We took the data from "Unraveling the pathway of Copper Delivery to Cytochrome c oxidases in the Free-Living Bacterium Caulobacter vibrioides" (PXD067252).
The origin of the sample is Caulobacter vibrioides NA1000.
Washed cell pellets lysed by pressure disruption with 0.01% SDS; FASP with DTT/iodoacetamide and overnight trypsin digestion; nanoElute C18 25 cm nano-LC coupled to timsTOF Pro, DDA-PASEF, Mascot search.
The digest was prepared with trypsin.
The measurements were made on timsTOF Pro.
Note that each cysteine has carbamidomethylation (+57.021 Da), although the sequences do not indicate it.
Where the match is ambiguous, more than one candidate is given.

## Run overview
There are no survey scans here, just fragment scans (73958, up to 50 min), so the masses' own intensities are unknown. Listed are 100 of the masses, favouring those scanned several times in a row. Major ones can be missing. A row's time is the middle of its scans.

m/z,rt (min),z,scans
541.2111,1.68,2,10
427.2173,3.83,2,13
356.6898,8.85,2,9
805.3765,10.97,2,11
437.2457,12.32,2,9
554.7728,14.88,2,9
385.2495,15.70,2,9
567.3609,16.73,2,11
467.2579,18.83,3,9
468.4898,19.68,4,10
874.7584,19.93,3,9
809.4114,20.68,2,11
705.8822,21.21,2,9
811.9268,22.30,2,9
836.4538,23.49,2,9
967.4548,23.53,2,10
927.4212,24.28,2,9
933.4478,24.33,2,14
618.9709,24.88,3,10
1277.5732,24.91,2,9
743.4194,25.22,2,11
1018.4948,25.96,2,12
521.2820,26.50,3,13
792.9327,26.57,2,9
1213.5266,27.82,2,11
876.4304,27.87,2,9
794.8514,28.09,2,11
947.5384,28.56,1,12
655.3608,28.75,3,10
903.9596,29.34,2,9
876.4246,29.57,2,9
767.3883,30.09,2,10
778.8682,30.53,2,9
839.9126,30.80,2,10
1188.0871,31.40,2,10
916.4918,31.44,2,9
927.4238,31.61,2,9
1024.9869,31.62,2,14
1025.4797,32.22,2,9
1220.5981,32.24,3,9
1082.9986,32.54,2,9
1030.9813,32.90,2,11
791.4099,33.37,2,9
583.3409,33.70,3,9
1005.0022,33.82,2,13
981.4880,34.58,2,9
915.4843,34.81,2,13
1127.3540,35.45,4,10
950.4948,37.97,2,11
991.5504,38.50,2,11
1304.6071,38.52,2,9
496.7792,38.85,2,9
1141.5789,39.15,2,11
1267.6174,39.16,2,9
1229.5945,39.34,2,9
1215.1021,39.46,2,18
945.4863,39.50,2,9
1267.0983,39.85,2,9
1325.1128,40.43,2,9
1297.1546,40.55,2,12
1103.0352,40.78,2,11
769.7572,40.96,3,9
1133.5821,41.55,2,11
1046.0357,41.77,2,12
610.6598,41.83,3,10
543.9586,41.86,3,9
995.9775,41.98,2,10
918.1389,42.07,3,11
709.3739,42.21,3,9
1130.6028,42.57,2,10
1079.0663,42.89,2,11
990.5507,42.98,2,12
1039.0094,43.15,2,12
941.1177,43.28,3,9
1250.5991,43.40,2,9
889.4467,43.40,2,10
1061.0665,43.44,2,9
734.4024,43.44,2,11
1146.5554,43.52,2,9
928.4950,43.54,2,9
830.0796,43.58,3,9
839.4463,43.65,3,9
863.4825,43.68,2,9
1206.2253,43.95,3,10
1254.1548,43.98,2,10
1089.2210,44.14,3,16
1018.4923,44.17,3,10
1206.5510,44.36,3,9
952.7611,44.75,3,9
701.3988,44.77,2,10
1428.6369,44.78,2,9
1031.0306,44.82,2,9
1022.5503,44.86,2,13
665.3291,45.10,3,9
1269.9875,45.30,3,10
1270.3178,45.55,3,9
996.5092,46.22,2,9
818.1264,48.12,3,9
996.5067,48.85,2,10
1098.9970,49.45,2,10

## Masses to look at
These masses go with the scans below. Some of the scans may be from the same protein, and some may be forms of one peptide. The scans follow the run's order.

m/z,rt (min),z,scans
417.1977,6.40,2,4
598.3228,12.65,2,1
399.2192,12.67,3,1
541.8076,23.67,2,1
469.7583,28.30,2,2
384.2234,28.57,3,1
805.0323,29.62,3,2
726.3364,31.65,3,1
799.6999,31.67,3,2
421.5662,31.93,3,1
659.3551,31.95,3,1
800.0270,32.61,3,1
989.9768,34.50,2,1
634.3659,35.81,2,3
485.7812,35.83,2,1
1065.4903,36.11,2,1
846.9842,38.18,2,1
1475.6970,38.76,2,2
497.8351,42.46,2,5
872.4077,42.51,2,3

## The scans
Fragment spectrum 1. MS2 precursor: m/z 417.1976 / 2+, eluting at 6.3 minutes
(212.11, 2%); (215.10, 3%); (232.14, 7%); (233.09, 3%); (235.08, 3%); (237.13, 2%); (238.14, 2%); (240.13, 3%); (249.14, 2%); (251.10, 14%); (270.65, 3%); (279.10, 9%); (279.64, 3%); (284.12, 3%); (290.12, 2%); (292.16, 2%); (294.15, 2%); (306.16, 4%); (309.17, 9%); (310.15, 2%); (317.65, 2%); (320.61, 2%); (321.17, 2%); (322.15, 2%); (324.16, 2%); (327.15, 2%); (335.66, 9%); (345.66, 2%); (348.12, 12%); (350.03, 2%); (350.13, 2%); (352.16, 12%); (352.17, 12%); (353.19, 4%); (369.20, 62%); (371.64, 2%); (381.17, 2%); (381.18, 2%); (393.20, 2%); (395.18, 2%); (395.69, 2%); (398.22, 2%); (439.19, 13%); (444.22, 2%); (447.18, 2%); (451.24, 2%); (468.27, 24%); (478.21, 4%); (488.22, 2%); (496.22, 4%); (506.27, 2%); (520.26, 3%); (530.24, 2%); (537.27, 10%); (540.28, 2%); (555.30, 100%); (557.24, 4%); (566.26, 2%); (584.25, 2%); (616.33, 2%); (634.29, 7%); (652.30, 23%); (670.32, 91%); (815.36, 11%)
Marked peaks: 369.20: y3 | 468.27: y4 | 555.30: y5 | 670.32: y6 | 335.66: y6++ | 279.10: b2 | 352.17: y3-NH3 | 451.24: y4-NH3 | 327.15: y6-NH3++ | 348.12: b3-H2O | 584.25: b5-H2O | 251.10: a2 | 237.13: internal VH | 324.16: internal SVH | 439.19: internal DSVH
Top candidate: YDSVHGR, 0.99
From: Glyceraldehyde 3-phosphate dehydrogenase (CCNA_03358, A0A0H3CEP3)

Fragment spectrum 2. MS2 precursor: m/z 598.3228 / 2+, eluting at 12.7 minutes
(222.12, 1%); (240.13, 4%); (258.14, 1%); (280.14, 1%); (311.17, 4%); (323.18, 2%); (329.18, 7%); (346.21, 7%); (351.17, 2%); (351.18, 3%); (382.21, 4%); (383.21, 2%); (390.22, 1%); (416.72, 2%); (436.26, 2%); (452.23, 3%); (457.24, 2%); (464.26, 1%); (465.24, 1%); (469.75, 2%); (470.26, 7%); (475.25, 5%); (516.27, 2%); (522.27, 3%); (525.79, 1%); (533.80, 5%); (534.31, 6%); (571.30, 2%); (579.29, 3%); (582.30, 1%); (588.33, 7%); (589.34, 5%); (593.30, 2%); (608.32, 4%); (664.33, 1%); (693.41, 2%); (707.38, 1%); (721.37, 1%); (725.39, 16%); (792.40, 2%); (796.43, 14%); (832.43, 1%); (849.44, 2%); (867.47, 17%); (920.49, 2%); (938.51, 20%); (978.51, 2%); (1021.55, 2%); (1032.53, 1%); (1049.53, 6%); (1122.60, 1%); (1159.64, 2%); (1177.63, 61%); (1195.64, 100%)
Marked peaks: 346.21: y4 | 475.25: y5 | 588.33: y6 | 725.39: y7 | 796.43: y8 | 867.47: y9 | 938.51: y10 | 469.75: y10++ | 533.80: y11++ | 258.14: b2 | 329.18: b3 | 608.32: b6 | 1049.53: b11 | 457.24: y5-H2O | 707.38: y7-H2O | 920.49: y10-H2O | 240.13: b2-H2O | 311.17: b3-H2O | 382.21: b4-H2O | 832.43: b8-H2O | 416.72: b8-H2O++ | 452.23: b9-H2O++ | 516.27: b11-H2O++ | 1195.64: prec | 534.31: y11++ M+1
Top candidate: EKAAAHLEAGAK, 0.99
From: Glyceraldehyde 3-phosphate dehydrogenase (CCNA_03358, A0A0H3CEP3)

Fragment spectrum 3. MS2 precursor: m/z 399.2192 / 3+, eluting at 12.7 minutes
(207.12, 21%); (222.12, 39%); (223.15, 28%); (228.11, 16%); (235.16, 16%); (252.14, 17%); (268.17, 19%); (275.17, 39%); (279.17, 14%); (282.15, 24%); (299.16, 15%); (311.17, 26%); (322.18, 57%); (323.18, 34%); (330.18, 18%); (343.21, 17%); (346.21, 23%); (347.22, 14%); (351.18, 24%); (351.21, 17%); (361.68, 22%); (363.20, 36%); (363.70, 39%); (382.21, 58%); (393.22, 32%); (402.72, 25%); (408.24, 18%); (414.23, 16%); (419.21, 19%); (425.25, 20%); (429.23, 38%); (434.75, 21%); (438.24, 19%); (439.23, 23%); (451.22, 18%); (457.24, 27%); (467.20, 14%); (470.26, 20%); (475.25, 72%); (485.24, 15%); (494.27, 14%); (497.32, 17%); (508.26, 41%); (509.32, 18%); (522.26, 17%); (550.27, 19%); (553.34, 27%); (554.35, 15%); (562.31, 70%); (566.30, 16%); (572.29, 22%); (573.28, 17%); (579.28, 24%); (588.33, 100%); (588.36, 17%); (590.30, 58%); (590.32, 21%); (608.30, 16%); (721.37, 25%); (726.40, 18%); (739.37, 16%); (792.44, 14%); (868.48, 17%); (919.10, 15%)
The same neutral mass as scan 2, at another charge and at about the same time. Shared peaks include that scan's b6, y4, y5 and y6.
Marked peaks: 275.17: y3 | 346.21: y4 | 475.25: y5 | 588.33: y6 | 363.20: y7++ | 608.30: b6 | 457.24: y5-H2O | 311.17: b3-H2O | 382.21: b4-H2O | 590.30: b6-H2O | 393.22: prec-H2O+++ | 322.18: internal AHL | 351.18: internal AAAH | 451.22: internal AHLE
Top candidate: EKAAAHLEAGAK, 0.90
From: Glyceraldehyde 3-phosphate dehydrogenase (CCNA_03358, A0A0H3CEP3)

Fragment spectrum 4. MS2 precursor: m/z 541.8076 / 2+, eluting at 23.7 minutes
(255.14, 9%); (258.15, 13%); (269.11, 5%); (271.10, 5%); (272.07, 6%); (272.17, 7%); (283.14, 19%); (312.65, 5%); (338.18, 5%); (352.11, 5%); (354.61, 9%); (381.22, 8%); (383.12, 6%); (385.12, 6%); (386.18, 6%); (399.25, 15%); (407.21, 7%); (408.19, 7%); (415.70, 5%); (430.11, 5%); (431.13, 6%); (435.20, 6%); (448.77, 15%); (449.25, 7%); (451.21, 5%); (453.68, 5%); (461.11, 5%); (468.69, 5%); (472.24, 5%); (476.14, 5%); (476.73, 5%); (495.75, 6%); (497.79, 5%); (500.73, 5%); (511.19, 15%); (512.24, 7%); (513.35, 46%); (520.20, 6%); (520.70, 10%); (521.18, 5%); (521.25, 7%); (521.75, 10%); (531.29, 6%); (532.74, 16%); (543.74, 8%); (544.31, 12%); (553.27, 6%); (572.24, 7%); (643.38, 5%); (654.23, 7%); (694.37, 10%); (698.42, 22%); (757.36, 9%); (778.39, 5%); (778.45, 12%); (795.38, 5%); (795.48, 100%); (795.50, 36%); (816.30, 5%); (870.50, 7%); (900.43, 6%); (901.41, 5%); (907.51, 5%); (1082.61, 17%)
Marked peaks: 513.35: y4 | 698.42: y6 | 795.48: y7 | 448.77: y8++ | 778.45: y7-NH3 | 1082.61: prec | 283.14: internal PGQ
Top candidate: WTPGQPLKR, 0.99
From: 5-formyltetrahydrofolate cyclo-ligase (CCNA_03354, A0A0H3CBD3)

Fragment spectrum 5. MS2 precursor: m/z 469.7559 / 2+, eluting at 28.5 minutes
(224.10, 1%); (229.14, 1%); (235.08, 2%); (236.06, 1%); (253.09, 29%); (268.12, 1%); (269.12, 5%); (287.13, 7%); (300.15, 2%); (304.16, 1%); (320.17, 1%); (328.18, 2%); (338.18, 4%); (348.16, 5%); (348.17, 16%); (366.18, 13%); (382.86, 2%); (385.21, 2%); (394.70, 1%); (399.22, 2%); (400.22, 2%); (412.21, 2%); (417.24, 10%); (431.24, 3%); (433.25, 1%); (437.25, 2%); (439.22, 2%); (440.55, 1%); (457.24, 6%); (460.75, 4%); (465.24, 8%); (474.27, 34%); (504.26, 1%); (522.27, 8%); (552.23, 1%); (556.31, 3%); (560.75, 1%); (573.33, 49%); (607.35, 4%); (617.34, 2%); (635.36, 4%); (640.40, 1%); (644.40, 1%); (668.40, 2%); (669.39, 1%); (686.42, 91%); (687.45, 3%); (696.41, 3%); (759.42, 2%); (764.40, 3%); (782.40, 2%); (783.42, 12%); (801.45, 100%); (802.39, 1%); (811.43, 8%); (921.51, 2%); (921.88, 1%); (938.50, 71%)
Marked peaks: 304.16: y2 | 474.27: y4 | 573.33: y5 | 686.42: y6 | 801.45: y7 | 253.09: b2 | 366.18: b3 | 465.24: b4 | 522.27: b5 | 635.36: b6 | 764.40: b7 | 287.13: y2-NH3 | 400.22: y3-NH3 | 457.24: y4-NH3 | 556.31: y5-NH3 | 668.40: y6-H2O | 669.39: y6-NH3 | 235.08: b2-H2O | 348.17: b3-H2O | 617.34: b6-H2O | 338.18: a3 | 437.25: a4 | 607.35: a6 | 460.75: prec-H2O++ | 938.50: prec | 300.15: internal GIE | 328.18: internal DLV | 385.21: internal DLVG | 399.22: internal VGIE
Top candidate: HDLVGIER, 0.99
From: Glyceraldehyde 3-phosphate dehydrogenase (CCNA_03358, A0A0H3CEP3)

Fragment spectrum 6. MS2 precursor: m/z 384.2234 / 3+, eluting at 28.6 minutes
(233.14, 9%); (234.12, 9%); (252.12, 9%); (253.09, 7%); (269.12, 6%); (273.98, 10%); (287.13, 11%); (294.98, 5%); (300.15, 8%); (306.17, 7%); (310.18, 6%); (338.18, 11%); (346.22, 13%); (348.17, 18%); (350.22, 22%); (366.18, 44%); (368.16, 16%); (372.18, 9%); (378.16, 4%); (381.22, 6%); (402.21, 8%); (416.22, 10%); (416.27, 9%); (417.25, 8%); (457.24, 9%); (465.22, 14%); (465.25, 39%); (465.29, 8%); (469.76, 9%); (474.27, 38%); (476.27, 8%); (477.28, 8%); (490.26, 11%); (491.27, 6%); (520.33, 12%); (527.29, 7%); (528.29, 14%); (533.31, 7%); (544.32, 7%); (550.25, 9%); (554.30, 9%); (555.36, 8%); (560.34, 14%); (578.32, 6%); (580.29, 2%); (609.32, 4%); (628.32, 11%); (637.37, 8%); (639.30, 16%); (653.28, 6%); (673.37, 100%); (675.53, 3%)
Compared with scan 5, this peptide measures about 212.15 Da heavier. Recurring here: scan 5's y4. Moved by the same mass: that scan's b2 to 465.25 (b4 here), b3 to 578.32 (b5 here).
Marked peaks: 417.25: y3 | 474.27: y4 | 469.76: y8++ | 350.22: b3 | 465.25: b4 | 578.32: b5 | 287.13: y2-NH3 | 457.24: y4-NH3 | 366.18: internal IHD
Top candidate: VIHDLVGIER, 0.99
From: Glyceraldehyde 3-phosphate dehydrogenase (CCNA_03358, A0A0H3CEP3)

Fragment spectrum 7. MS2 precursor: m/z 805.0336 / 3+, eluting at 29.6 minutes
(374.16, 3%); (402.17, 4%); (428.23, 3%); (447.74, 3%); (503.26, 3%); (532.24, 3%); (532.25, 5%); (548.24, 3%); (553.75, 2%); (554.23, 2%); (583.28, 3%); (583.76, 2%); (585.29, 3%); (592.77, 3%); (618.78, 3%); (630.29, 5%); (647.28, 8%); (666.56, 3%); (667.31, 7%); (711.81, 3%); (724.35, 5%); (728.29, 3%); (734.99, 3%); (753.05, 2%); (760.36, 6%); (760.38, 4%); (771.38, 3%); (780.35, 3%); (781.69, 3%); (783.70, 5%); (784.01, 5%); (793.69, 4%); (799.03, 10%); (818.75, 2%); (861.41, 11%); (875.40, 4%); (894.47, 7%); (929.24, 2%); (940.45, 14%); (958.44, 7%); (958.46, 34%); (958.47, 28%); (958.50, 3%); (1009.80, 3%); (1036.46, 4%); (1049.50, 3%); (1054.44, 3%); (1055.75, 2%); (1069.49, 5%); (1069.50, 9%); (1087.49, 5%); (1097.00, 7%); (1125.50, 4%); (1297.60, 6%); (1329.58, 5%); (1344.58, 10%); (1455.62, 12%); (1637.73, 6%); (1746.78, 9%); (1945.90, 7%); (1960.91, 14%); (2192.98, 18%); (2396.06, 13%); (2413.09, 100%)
Marked peaks: 532.25: y4 | 647.28: y5 | 760.36: y6 | 861.41: y7 | 958.46: y8 | 1746.78: y15 | 1960.91: y17 | 2192.98: y19 | 1097.00: y19++ | 554.23: b5 | 667.31: b6 | 1455.62: b13 | 583.28: y5-CH4SO | 894.47: y8-CH4SO | 940.45: y8-H2O | 1069.50: y9-NH3 | 592.77: y10-NH3++ | 1036.46: b9-H2O | 875.40: b16-NH3++ | 799.03: prec-H2O+++
Top candidate: GYMTTIHSYTGDQPTLDTM(ox)HK, 0.90
From: Glyceraldehyde 3-phosphate dehydrogenase (CCNA_03358, A0A0H3CEP3)

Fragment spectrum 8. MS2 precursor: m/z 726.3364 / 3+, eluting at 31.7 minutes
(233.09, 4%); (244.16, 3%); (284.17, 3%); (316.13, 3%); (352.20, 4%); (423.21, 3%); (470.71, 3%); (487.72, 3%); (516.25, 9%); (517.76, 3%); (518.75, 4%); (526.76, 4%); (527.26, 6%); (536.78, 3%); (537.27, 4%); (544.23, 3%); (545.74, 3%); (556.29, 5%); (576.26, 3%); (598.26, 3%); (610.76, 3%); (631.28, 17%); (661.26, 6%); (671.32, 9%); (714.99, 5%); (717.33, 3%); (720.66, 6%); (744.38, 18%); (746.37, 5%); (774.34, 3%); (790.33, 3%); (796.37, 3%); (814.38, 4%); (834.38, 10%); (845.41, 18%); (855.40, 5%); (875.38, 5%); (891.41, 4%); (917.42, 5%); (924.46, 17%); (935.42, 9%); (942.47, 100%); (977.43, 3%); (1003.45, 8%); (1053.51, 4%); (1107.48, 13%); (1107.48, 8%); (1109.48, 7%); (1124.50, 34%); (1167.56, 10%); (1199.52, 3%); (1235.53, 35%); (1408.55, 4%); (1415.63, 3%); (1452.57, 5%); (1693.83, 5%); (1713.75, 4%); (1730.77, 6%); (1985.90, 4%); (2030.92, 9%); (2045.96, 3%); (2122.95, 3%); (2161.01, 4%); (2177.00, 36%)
Marked peaks: 284.17: y2 | 516.25: y4 | 631.28: y5 | 744.38: y6 | 845.41: y7 | 423.21: y7++ | 942.47: y8 | 1730.77: y15 | 2045.96: y18 | 233.09: b2 | 671.32: b6 | 834.38: b7 | 935.42: b8 | 1107.48: b10 | 1235.53: b11 | 717.33: b13++ | 924.46: y8-H2O | 1053.51: y9-NH3 | 526.76: y9-H2O++ | 527.26: y9-NH3++ | 1713.75: y15-NH3 | 316.13: b3-H2O | 917.42: b8-H2O | 487.72: b9-H2O++ | 1415.63: b13-H2O | 720.66: prec-NH3+++ | 2177.00: prec | 352.20: internal TIH
Top candidate: MTTIHSYTGDQPTLDTMHK, 0.99
From: Glyceraldehyde 3-phosphate dehydrogenase (CCNA_03358, A0A0H3CEP3)

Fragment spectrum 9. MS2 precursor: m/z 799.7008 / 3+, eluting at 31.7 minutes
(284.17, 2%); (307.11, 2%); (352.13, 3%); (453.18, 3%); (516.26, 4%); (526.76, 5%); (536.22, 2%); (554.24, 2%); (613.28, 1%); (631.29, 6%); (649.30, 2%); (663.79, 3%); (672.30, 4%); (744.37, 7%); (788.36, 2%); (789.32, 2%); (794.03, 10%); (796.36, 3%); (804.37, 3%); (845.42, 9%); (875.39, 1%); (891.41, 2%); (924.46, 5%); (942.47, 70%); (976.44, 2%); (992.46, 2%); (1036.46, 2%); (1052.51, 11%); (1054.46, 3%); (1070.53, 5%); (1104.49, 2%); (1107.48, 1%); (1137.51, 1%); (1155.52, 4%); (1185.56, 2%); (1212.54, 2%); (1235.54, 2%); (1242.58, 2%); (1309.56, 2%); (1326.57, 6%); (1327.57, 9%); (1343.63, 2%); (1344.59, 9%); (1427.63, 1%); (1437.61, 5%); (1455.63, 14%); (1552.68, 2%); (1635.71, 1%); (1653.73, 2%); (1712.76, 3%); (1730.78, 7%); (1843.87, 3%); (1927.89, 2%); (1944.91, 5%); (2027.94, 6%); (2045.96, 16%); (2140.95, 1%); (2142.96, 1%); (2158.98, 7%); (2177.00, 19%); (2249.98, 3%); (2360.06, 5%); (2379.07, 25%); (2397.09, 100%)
Relative to scan 7, this peptide measures about 16.00 Da lighter. The peaks in common include that scan's b5 and b13. Shifted by that mass: scan 7's y4 to 516.26, y5 to 631.29, y6 to 744.37, y7 to 845.42, y8 to 942.47.
Marked peaks: 284.17: y2 | 516.26: y4 | 631.29: y5 | 744.37: y6 | 845.42: y7 | 942.47: y8 | 1070.53: y9 | 1185.56: y10 | 1242.58: y11 | 1343.63: y12 | 1730.78: y15 | 1843.87: y16 | 1944.91: y17 | 2045.96: y18 | 2177.00: y19 | 352.13: b3 | 453.18: b4 | 554.24: b5 | 804.37: b7 | 891.41: b8 | 1054.46: b9 | 1155.52: b10 | 1212.54: b11 | 1327.57: b12 | 1455.63: b13 | 1552.68: b14 | 1653.73: b15 | 613.28: y5-H2O | 924.46: y8-H2O | 1052.51: y9-H2O | 526.76: y9-H2O++ | 788.36: y14-H2O++ | 1712.76: y15-H2O | 1927.89: y17-NH3 | 2027.94: y18-H2O | 2158.98: y19-H2O | 536.22: b5-H2O | 649.30: b6-H2O | 1036.46: b9-H2O | 1137.51: b10-H2O | 1309.56: b12-H2O | 1437.61: b13-H2O | 1635.71: b15-H2O | 875.39: b16-NH3++ | 1427.63: a13 | 794.03: prec-NH3+++ | 2397.09: prec
Top candidate: GYMTTIHSYTGDQPTLDTMHK, 0.99
From: Glyceraldehyde 3-phosphate dehydrogenase (CCNA_03358, A0A0H3CEP3)

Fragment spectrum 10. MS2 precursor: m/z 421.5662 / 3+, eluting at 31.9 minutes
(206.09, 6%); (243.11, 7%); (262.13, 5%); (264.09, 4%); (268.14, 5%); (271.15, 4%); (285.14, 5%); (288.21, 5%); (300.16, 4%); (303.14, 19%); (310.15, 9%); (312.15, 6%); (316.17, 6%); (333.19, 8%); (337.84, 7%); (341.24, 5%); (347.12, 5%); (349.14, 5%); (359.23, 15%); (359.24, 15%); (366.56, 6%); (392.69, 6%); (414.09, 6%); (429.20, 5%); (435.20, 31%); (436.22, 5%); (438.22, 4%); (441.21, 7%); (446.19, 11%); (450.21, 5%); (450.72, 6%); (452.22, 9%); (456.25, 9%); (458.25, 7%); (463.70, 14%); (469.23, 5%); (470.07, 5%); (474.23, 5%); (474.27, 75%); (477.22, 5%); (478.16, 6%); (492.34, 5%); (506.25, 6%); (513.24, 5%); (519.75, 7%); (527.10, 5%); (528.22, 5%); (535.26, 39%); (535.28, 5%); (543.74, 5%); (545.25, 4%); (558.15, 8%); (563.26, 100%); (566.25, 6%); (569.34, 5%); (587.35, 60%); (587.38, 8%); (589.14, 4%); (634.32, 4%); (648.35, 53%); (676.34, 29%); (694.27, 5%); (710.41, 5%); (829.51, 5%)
Marked peaks: 288.21: y2 | 359.24: y3 | 474.27: y4 | 587.35: y5 | 435.20: b3 | 563.26: b4 | 676.34: b5 | 569.34: y5-H2O | 303.14: b2-NH3 | 545.25: b4-H2O | 535.26: a4 | 648.35: a5 | 300.16: internal LDA
Top candidate: YRDQILDAIR, 0.99
From: Glycosyl hydrolase (CCNA_02102, A0A0H3C8Z0)

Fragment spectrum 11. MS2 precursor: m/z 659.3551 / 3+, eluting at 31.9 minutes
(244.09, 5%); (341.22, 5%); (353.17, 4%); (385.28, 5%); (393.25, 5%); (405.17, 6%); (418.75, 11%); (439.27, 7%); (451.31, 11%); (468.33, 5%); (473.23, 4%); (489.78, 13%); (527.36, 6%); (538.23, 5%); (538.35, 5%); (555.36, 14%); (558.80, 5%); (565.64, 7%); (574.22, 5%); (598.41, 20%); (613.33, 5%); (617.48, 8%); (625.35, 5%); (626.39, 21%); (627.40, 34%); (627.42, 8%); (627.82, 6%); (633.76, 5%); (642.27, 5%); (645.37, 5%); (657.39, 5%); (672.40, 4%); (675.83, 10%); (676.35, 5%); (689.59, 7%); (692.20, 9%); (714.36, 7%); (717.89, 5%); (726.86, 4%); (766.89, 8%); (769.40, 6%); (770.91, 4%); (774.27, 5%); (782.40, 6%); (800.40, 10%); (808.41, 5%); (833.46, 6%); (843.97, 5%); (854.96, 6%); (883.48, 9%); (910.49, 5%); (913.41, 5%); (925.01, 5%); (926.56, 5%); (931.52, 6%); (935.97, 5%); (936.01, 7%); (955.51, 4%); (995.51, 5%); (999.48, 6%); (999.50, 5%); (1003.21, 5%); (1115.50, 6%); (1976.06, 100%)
Marked peaks: 393.25: y3 | 489.78: y9++ | 675.83: y12++ | 910.49: y17++ | 468.33: b4 | 555.36: b5 | 626.39: b6 | 883.48: b8 | 833.46: y7-NH3 | 676.35: b13-H2O++ | 726.86: b14-H2O++ | 527.36: a5 | 1976.06: prec
Top candidate: RVLVSAPCDGADKTIVFK, 0.90
From: Glyceraldehyde 3-phosphate dehydrogenase (CCNA_03358, A0A0H3CEP3)

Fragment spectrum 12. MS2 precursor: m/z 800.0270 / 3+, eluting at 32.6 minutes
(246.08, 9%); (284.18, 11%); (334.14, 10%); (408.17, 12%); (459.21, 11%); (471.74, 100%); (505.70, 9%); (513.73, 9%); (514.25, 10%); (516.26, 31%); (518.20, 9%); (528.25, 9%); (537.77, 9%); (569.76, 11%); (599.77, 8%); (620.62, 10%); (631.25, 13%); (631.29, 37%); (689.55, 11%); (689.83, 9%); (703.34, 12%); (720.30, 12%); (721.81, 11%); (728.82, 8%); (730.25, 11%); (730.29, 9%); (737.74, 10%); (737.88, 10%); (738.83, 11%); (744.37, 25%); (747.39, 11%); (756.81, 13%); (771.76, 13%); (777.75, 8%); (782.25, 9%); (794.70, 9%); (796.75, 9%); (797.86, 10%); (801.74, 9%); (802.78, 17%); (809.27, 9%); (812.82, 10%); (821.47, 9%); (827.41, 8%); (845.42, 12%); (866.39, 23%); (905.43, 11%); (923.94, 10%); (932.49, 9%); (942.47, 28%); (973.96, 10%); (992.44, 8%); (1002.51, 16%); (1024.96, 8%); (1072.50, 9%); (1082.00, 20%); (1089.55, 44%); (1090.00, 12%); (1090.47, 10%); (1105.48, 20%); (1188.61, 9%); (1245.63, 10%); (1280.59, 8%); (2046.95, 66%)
Compared with scan 9, the neutral mass is about 0.98 Da heavier. Recurring here: that scan's y4, y5, y6, y7 and y8. Moved by the same mass: scan 9's y18 to 2046.95.
Marked peaks: 516.26: y4 | 631.29: y5 | 744.37: y6 | 845.42: y7 | 942.47: y8 | 471.74: y8++ | 797.86: y14++ | 866.39: y15++ | 2046.95: y18 | 992.44: b18++ | 827.41: y7-H2O | 720.30: b13-NH3++ | 334.14: internal MTT
Top candidate: GYMTTIHSYTGDQ(deam)PTLDTMHK, 0.80; else other, 0.20
From: Glyceraldehyde 3-phosphate dehydrogenase (CCNA_03358, A0A0H3CEP3), if the peptide is right

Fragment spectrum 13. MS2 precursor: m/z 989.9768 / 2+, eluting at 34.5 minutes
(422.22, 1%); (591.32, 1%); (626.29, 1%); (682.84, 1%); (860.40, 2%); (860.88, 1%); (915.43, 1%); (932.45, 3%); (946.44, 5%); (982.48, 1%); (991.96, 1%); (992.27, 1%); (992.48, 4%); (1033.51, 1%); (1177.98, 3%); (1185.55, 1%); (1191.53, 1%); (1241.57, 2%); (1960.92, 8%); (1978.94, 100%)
Marked peaks: 946.44: y8 | 1241.57: y11 | 932.45: b8 | 1033.51: b9 | 915.43: b8-NH3 | 1978.94: prec
Top candidate: LFYSNLGHTPSTWNDAR, 0.60; else other, 0.40
From: Glycosyl hydrolase (CCNA_02102, A0A0H3C8Z0), if the peptide is right

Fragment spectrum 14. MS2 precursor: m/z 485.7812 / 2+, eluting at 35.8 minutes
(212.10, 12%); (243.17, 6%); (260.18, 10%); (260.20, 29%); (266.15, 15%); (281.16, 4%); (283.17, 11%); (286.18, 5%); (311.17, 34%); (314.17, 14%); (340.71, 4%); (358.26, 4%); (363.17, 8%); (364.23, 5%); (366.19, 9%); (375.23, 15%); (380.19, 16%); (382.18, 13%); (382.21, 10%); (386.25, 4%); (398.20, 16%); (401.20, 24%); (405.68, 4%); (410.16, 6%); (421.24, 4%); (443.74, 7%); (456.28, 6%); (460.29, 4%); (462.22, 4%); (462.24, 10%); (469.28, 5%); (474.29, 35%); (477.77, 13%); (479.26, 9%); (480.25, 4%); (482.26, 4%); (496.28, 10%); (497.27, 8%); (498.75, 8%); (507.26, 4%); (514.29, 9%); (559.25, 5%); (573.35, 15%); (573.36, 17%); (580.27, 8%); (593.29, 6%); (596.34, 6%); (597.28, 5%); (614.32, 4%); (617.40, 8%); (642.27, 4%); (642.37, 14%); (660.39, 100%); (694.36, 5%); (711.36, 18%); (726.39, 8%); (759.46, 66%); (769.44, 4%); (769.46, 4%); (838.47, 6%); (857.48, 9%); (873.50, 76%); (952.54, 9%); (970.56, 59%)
Marked peaks: 260.20: y2 | 375.23: y3 | 474.29: y4 | 573.36: y5 | 660.39: y6 | 759.46: y7 | 873.50: y8 | 212.10: b2 | 311.17: b3 | 398.20: b4 | 497.27: b5 | 596.34: b6 | 711.36: b7 | 243.17: y2-NH3 | 456.28: y4-H2O | 642.37: y6-H2O | 380.19: b4-H2O | 479.26: b5-H2O | 480.25: b5-NH3 | 469.28: a5 | 970.56: prec | 286.18: internal VSV | 314.17: internal VVD | 401.20: internal SVVD
Top candidate: PNVSVVDLK, 0.99
From: Glyceraldehyde 3-phosphate dehydrogenase (CCNA_03358, A0A0H3CEP3)

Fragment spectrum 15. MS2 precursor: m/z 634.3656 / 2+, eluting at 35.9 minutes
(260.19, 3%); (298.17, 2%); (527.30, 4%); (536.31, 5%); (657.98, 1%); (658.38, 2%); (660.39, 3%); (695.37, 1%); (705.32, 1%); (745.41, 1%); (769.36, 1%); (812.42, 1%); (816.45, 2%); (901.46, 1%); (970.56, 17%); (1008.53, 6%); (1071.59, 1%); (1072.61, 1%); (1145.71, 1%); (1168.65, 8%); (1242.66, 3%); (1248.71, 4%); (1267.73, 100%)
Relative to scan 14, the neutral mass is about 297.17 Da heavier. Recurring here: that scan's y2 and y6. Moved by the same mass: scan 14's b4 to 695.37 (b7 here), b7 to 1008.53 (b10 here).
Marked peaks: 260.19: y2 | 660.39: y6 | 970.56: y9 | 1071.59: y10 | 536.31: y10++ | 1168.65: y11 | 298.17: b3 | 695.37: b7 | 1008.53: b10 | 527.30: y10-H2O++ | 1267.73: prec
Top candidate: VPTPNVSVVDLK, 0.99
From: Glyceraldehyde 3-phosphate dehydrogenase (CCNA_03358, A0A0H3CEP3)

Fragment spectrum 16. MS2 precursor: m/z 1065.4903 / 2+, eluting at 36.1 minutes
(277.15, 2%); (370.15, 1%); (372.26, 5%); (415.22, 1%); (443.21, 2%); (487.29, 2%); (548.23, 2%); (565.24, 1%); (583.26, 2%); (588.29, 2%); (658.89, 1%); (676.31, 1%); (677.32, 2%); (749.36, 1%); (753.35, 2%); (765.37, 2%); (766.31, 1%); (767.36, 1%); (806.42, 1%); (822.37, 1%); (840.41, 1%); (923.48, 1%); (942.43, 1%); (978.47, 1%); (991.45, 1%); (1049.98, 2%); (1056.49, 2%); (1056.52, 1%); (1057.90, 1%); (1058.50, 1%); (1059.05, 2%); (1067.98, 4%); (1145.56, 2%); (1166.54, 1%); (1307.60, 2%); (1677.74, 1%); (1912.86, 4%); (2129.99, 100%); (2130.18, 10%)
Marked peaks: 372.26: y3 | 487.29: y4 | 765.37: y6 | 1677.74: y13 | 1056.49: prec-H2O++
Top candidate: FAYAEEIYQYSDYDPKK, 0.90
From: Glycosyl hydrolase (CCNA_02102, A0A0H3C8Z0)

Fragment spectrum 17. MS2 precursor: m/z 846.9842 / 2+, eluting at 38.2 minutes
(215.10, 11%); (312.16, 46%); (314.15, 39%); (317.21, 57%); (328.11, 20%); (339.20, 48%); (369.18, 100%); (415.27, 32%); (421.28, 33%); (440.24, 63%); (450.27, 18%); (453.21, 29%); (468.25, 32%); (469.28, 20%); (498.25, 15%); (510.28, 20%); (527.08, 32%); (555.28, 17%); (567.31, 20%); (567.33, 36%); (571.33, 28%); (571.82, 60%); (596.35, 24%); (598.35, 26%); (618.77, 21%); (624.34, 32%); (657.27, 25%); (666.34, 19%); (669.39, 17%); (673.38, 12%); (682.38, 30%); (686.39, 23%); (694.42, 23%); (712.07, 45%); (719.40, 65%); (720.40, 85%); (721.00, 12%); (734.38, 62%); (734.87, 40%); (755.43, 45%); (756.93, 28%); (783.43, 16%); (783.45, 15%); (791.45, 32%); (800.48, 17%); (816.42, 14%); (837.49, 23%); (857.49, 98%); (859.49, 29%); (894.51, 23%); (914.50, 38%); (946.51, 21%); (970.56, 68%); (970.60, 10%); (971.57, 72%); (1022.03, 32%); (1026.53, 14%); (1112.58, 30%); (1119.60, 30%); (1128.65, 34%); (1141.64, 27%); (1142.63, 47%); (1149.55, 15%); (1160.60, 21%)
Marked peaks: 317.21: y3 | 800.48: y7 | 857.49: y8 | 970.56: y9 | 719.40: y14++ | 567.31: b6 | 624.34: b7 | 783.43: y7-NH3 | 971.57: y9 M+1
Top candidate: LAAPVDGVLGQQVQGLK, 0.90
From: Polyketide cyclase/dehydrase-family protein (CCNA_03814, A0A0H3CE58)

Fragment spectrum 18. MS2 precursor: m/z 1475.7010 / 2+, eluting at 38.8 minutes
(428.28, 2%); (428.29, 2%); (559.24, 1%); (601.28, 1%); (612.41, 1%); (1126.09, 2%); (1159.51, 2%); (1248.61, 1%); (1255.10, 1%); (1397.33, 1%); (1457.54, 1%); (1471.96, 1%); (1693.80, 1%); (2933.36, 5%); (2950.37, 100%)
Marked peaks: 428.29: y4 | 612.41: y6 | 1248.61: y11 | 1159.51: b11 | 2950.37: prec
Top candidate: VNDDTLSADDLVVSNGSCTTNCLAPIAK, 0.60; else other, 0.40
From: Glyceraldehyde 3-phosphate dehydrogenase (CCNA_03358, A0A0H3CEP3), if the peptide is right

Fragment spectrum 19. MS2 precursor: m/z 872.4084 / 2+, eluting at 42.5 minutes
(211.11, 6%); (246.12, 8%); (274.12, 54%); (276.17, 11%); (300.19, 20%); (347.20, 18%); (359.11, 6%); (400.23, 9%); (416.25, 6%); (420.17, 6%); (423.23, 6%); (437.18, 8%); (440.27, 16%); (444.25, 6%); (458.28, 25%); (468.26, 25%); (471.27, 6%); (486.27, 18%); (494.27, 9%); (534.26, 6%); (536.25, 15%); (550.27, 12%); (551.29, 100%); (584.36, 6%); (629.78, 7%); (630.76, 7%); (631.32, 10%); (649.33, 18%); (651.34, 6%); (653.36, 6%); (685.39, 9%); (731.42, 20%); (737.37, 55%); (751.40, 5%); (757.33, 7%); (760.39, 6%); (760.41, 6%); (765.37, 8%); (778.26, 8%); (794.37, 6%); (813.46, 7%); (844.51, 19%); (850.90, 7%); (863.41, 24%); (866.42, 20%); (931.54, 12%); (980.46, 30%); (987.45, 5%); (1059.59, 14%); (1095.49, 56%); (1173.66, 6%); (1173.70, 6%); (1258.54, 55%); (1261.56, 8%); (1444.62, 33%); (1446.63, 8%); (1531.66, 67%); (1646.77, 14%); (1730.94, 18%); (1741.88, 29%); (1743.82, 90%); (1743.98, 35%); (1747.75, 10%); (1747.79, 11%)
Marked peaks: 276.17: y2 | 347.20: y3 | 494.27: y4 | 551.29: y5 | 737.37: y6 | 866.42: y7 | 980.46: y8 | 1095.49: y9 | 1258.54: y10 | 629.78: y10++ | 1444.62: y11 | 1531.66: y12 | 300.19: b3 | 486.27: b4 | 649.33: b5 | 534.26: y5-NH3 | 757.33: y12-H2O++ | 468.26: b4-H2O | 631.32: b5-H2O | 458.28: a4 | 863.41: prec-H2O++ | 437.18: internal SWY
Top candidate: VLSWYDNEWGFATR, 0.99
From: Glyceraldehyde 3-phosphate dehydrogenase (CCNA_03358, A0A0H3CEP3)
Further peaks fit a co-eluting peptide: LSSGVQIQSLFLAQPR, charge 2, m/z 872.49; its peaks: 400.23: y3 | 685.39: b7 | 731.42: y6 | 1059.59: y9

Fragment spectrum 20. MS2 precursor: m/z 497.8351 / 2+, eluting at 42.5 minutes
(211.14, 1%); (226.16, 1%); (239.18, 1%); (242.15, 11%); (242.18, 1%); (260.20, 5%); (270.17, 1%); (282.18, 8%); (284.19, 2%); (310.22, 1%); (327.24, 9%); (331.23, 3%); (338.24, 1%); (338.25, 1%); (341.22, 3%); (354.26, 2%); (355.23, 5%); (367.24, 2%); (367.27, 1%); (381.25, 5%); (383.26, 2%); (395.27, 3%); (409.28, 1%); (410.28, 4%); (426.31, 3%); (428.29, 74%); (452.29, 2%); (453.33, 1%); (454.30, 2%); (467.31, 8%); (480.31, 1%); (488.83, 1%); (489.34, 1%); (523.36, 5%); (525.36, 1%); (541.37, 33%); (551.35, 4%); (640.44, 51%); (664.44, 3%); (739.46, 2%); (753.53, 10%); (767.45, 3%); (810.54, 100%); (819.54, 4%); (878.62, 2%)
Marked peaks: 260.20: y2 | 331.23: y3 | 428.29: y4 | 541.37: y5 | 640.44: y6 | 753.53: y7 | 810.54: y8 | 242.15: b3 | 355.23: b4 | 454.30: b5 | 664.44: b7 | 410.28: y4-H2O | 327.24: a4 | 426.31: a5 | 488.83: prec-H2O++ | 211.14: internal LP | 383.26: internal LGLV | 395.27: internal LPAL | 489.34: prec-H2O++ M+1
Top candidate: ALGLVLPALK, 0.99
From: Glyceraldehyde 3-phosphate dehydrogenase (CCNA_03358, A0A0H3CEP3)

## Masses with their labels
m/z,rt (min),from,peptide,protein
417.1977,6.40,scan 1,YDSVHGR,Glyceraldehyde 3-phosphate dehydrogenase (A0A0H3CEP3)
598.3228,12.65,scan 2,EKAAAHLEAGAK,Glyceraldehyde 3-phosphate dehydrogenase (A0A0H3CEP3)
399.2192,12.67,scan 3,EKAAAHLEAGAK,Glyceraldehyde 3-phosphate dehydrogenase (A0A0H3CEP3)
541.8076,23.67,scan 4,WTPGQPLKR,5-formyltetrahydrofolate cyclo-ligase (A0A0H3CBD3)
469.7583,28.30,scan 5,HDLVGIER,Glyceraldehyde 3-phosphate dehydrogenase (A0A0H3CEP3)
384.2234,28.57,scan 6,VIHDLVGIER,Glyceraldehyde 3-phosphate dehydrogenase (A0A0H3CEP3)
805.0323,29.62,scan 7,GYMTTIHSYTGDQPTLDTM(ox)HK,Glyceraldehyde 3-phosphate dehydrogenase (A0A0H3CEP3)
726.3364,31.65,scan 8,MTTIHSYTGDQPTLDTMHK,Glyceraldehyde 3-phosphate dehydrogenase (A0A0H3CEP3)
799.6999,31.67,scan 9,GYMTTIHSYTGDQPTLDTMHK,Glyceraldehyde 3-phosphate dehydrogenase (A0A0H3CEP3)
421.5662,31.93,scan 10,YRDQILDAIR,Glycosyl hydrolase (A0A0H3C8Z0)
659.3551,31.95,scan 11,RVLVSAPCDGADKTIVFK,Glyceraldehyde 3-phosphate dehydrogenase (A0A0H3CEP3)
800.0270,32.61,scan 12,GYMTTIHSYTGDQ(deam)PTLDTMHK (uncertain),"Glyceraldehyde 3-phosphate dehydrogenase (A0A0H3CEP3), if the peptide is right"
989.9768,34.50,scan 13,LFYSNLGHTPSTWNDAR (uncertain),"Glycosyl hydrolase (A0A0H3C8Z0), if the peptide is right"
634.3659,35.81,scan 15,VPTPNVSVVDLK,Glyceraldehyde 3-phosphate dehydrogenase (A0A0H3CEP3)
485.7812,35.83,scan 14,PNVSVVDLK,Glyceraldehyde 3-phosphate dehydrogenase (A0A0H3CEP3)
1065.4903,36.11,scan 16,FAYAEEIYQYSDYDPKK,Glycosyl hydrolase (A0A0H3C8Z0)
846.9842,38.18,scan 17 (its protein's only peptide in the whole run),LAAPVDGVLGQQVQGLK,Polyketide cyclase/dehydrase-family protein (A0A0H3CE58) (rests on one peptide)
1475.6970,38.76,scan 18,VNDDTLSADDLVVSNGSCTTNCLAPIAK (uncertain),"Glyceraldehyde 3-phosphate dehydrogenase (A0A0H3CEP3), if the peptide is right"
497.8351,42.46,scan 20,ALGLVLPALK,Glyceraldehyde 3-phosphate dehydrogenase (A0A0H3CEP3)
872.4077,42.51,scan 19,VLSWYDNEWGFATR,Glyceraldehyde 3-phosphate dehydrogenase (A0A0H3CEP3)

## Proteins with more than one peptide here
- Scans 1, 2, 3, 5, 6, 7, 8, 9, 11, 14, 15, 19 and 20: 11 peptides of Glyceraldehyde 3-phosphate dehydrogenase (CCNA_03358, A0A0H3CEP3). These scans cover residues 49-55, 106-135, 164-194, 216-225, 235-246 and 310-323 of its 335 residues. Scans 12 and 18 may belong here too.
- Scans 10 and 16: 2 peptides of Glycosyl hydrolase (CCNA_02102, A0A0H3C8Z0). These scans cover residues 179-195 and 245-254 of its 347 residues. Scan 13 may belong here too.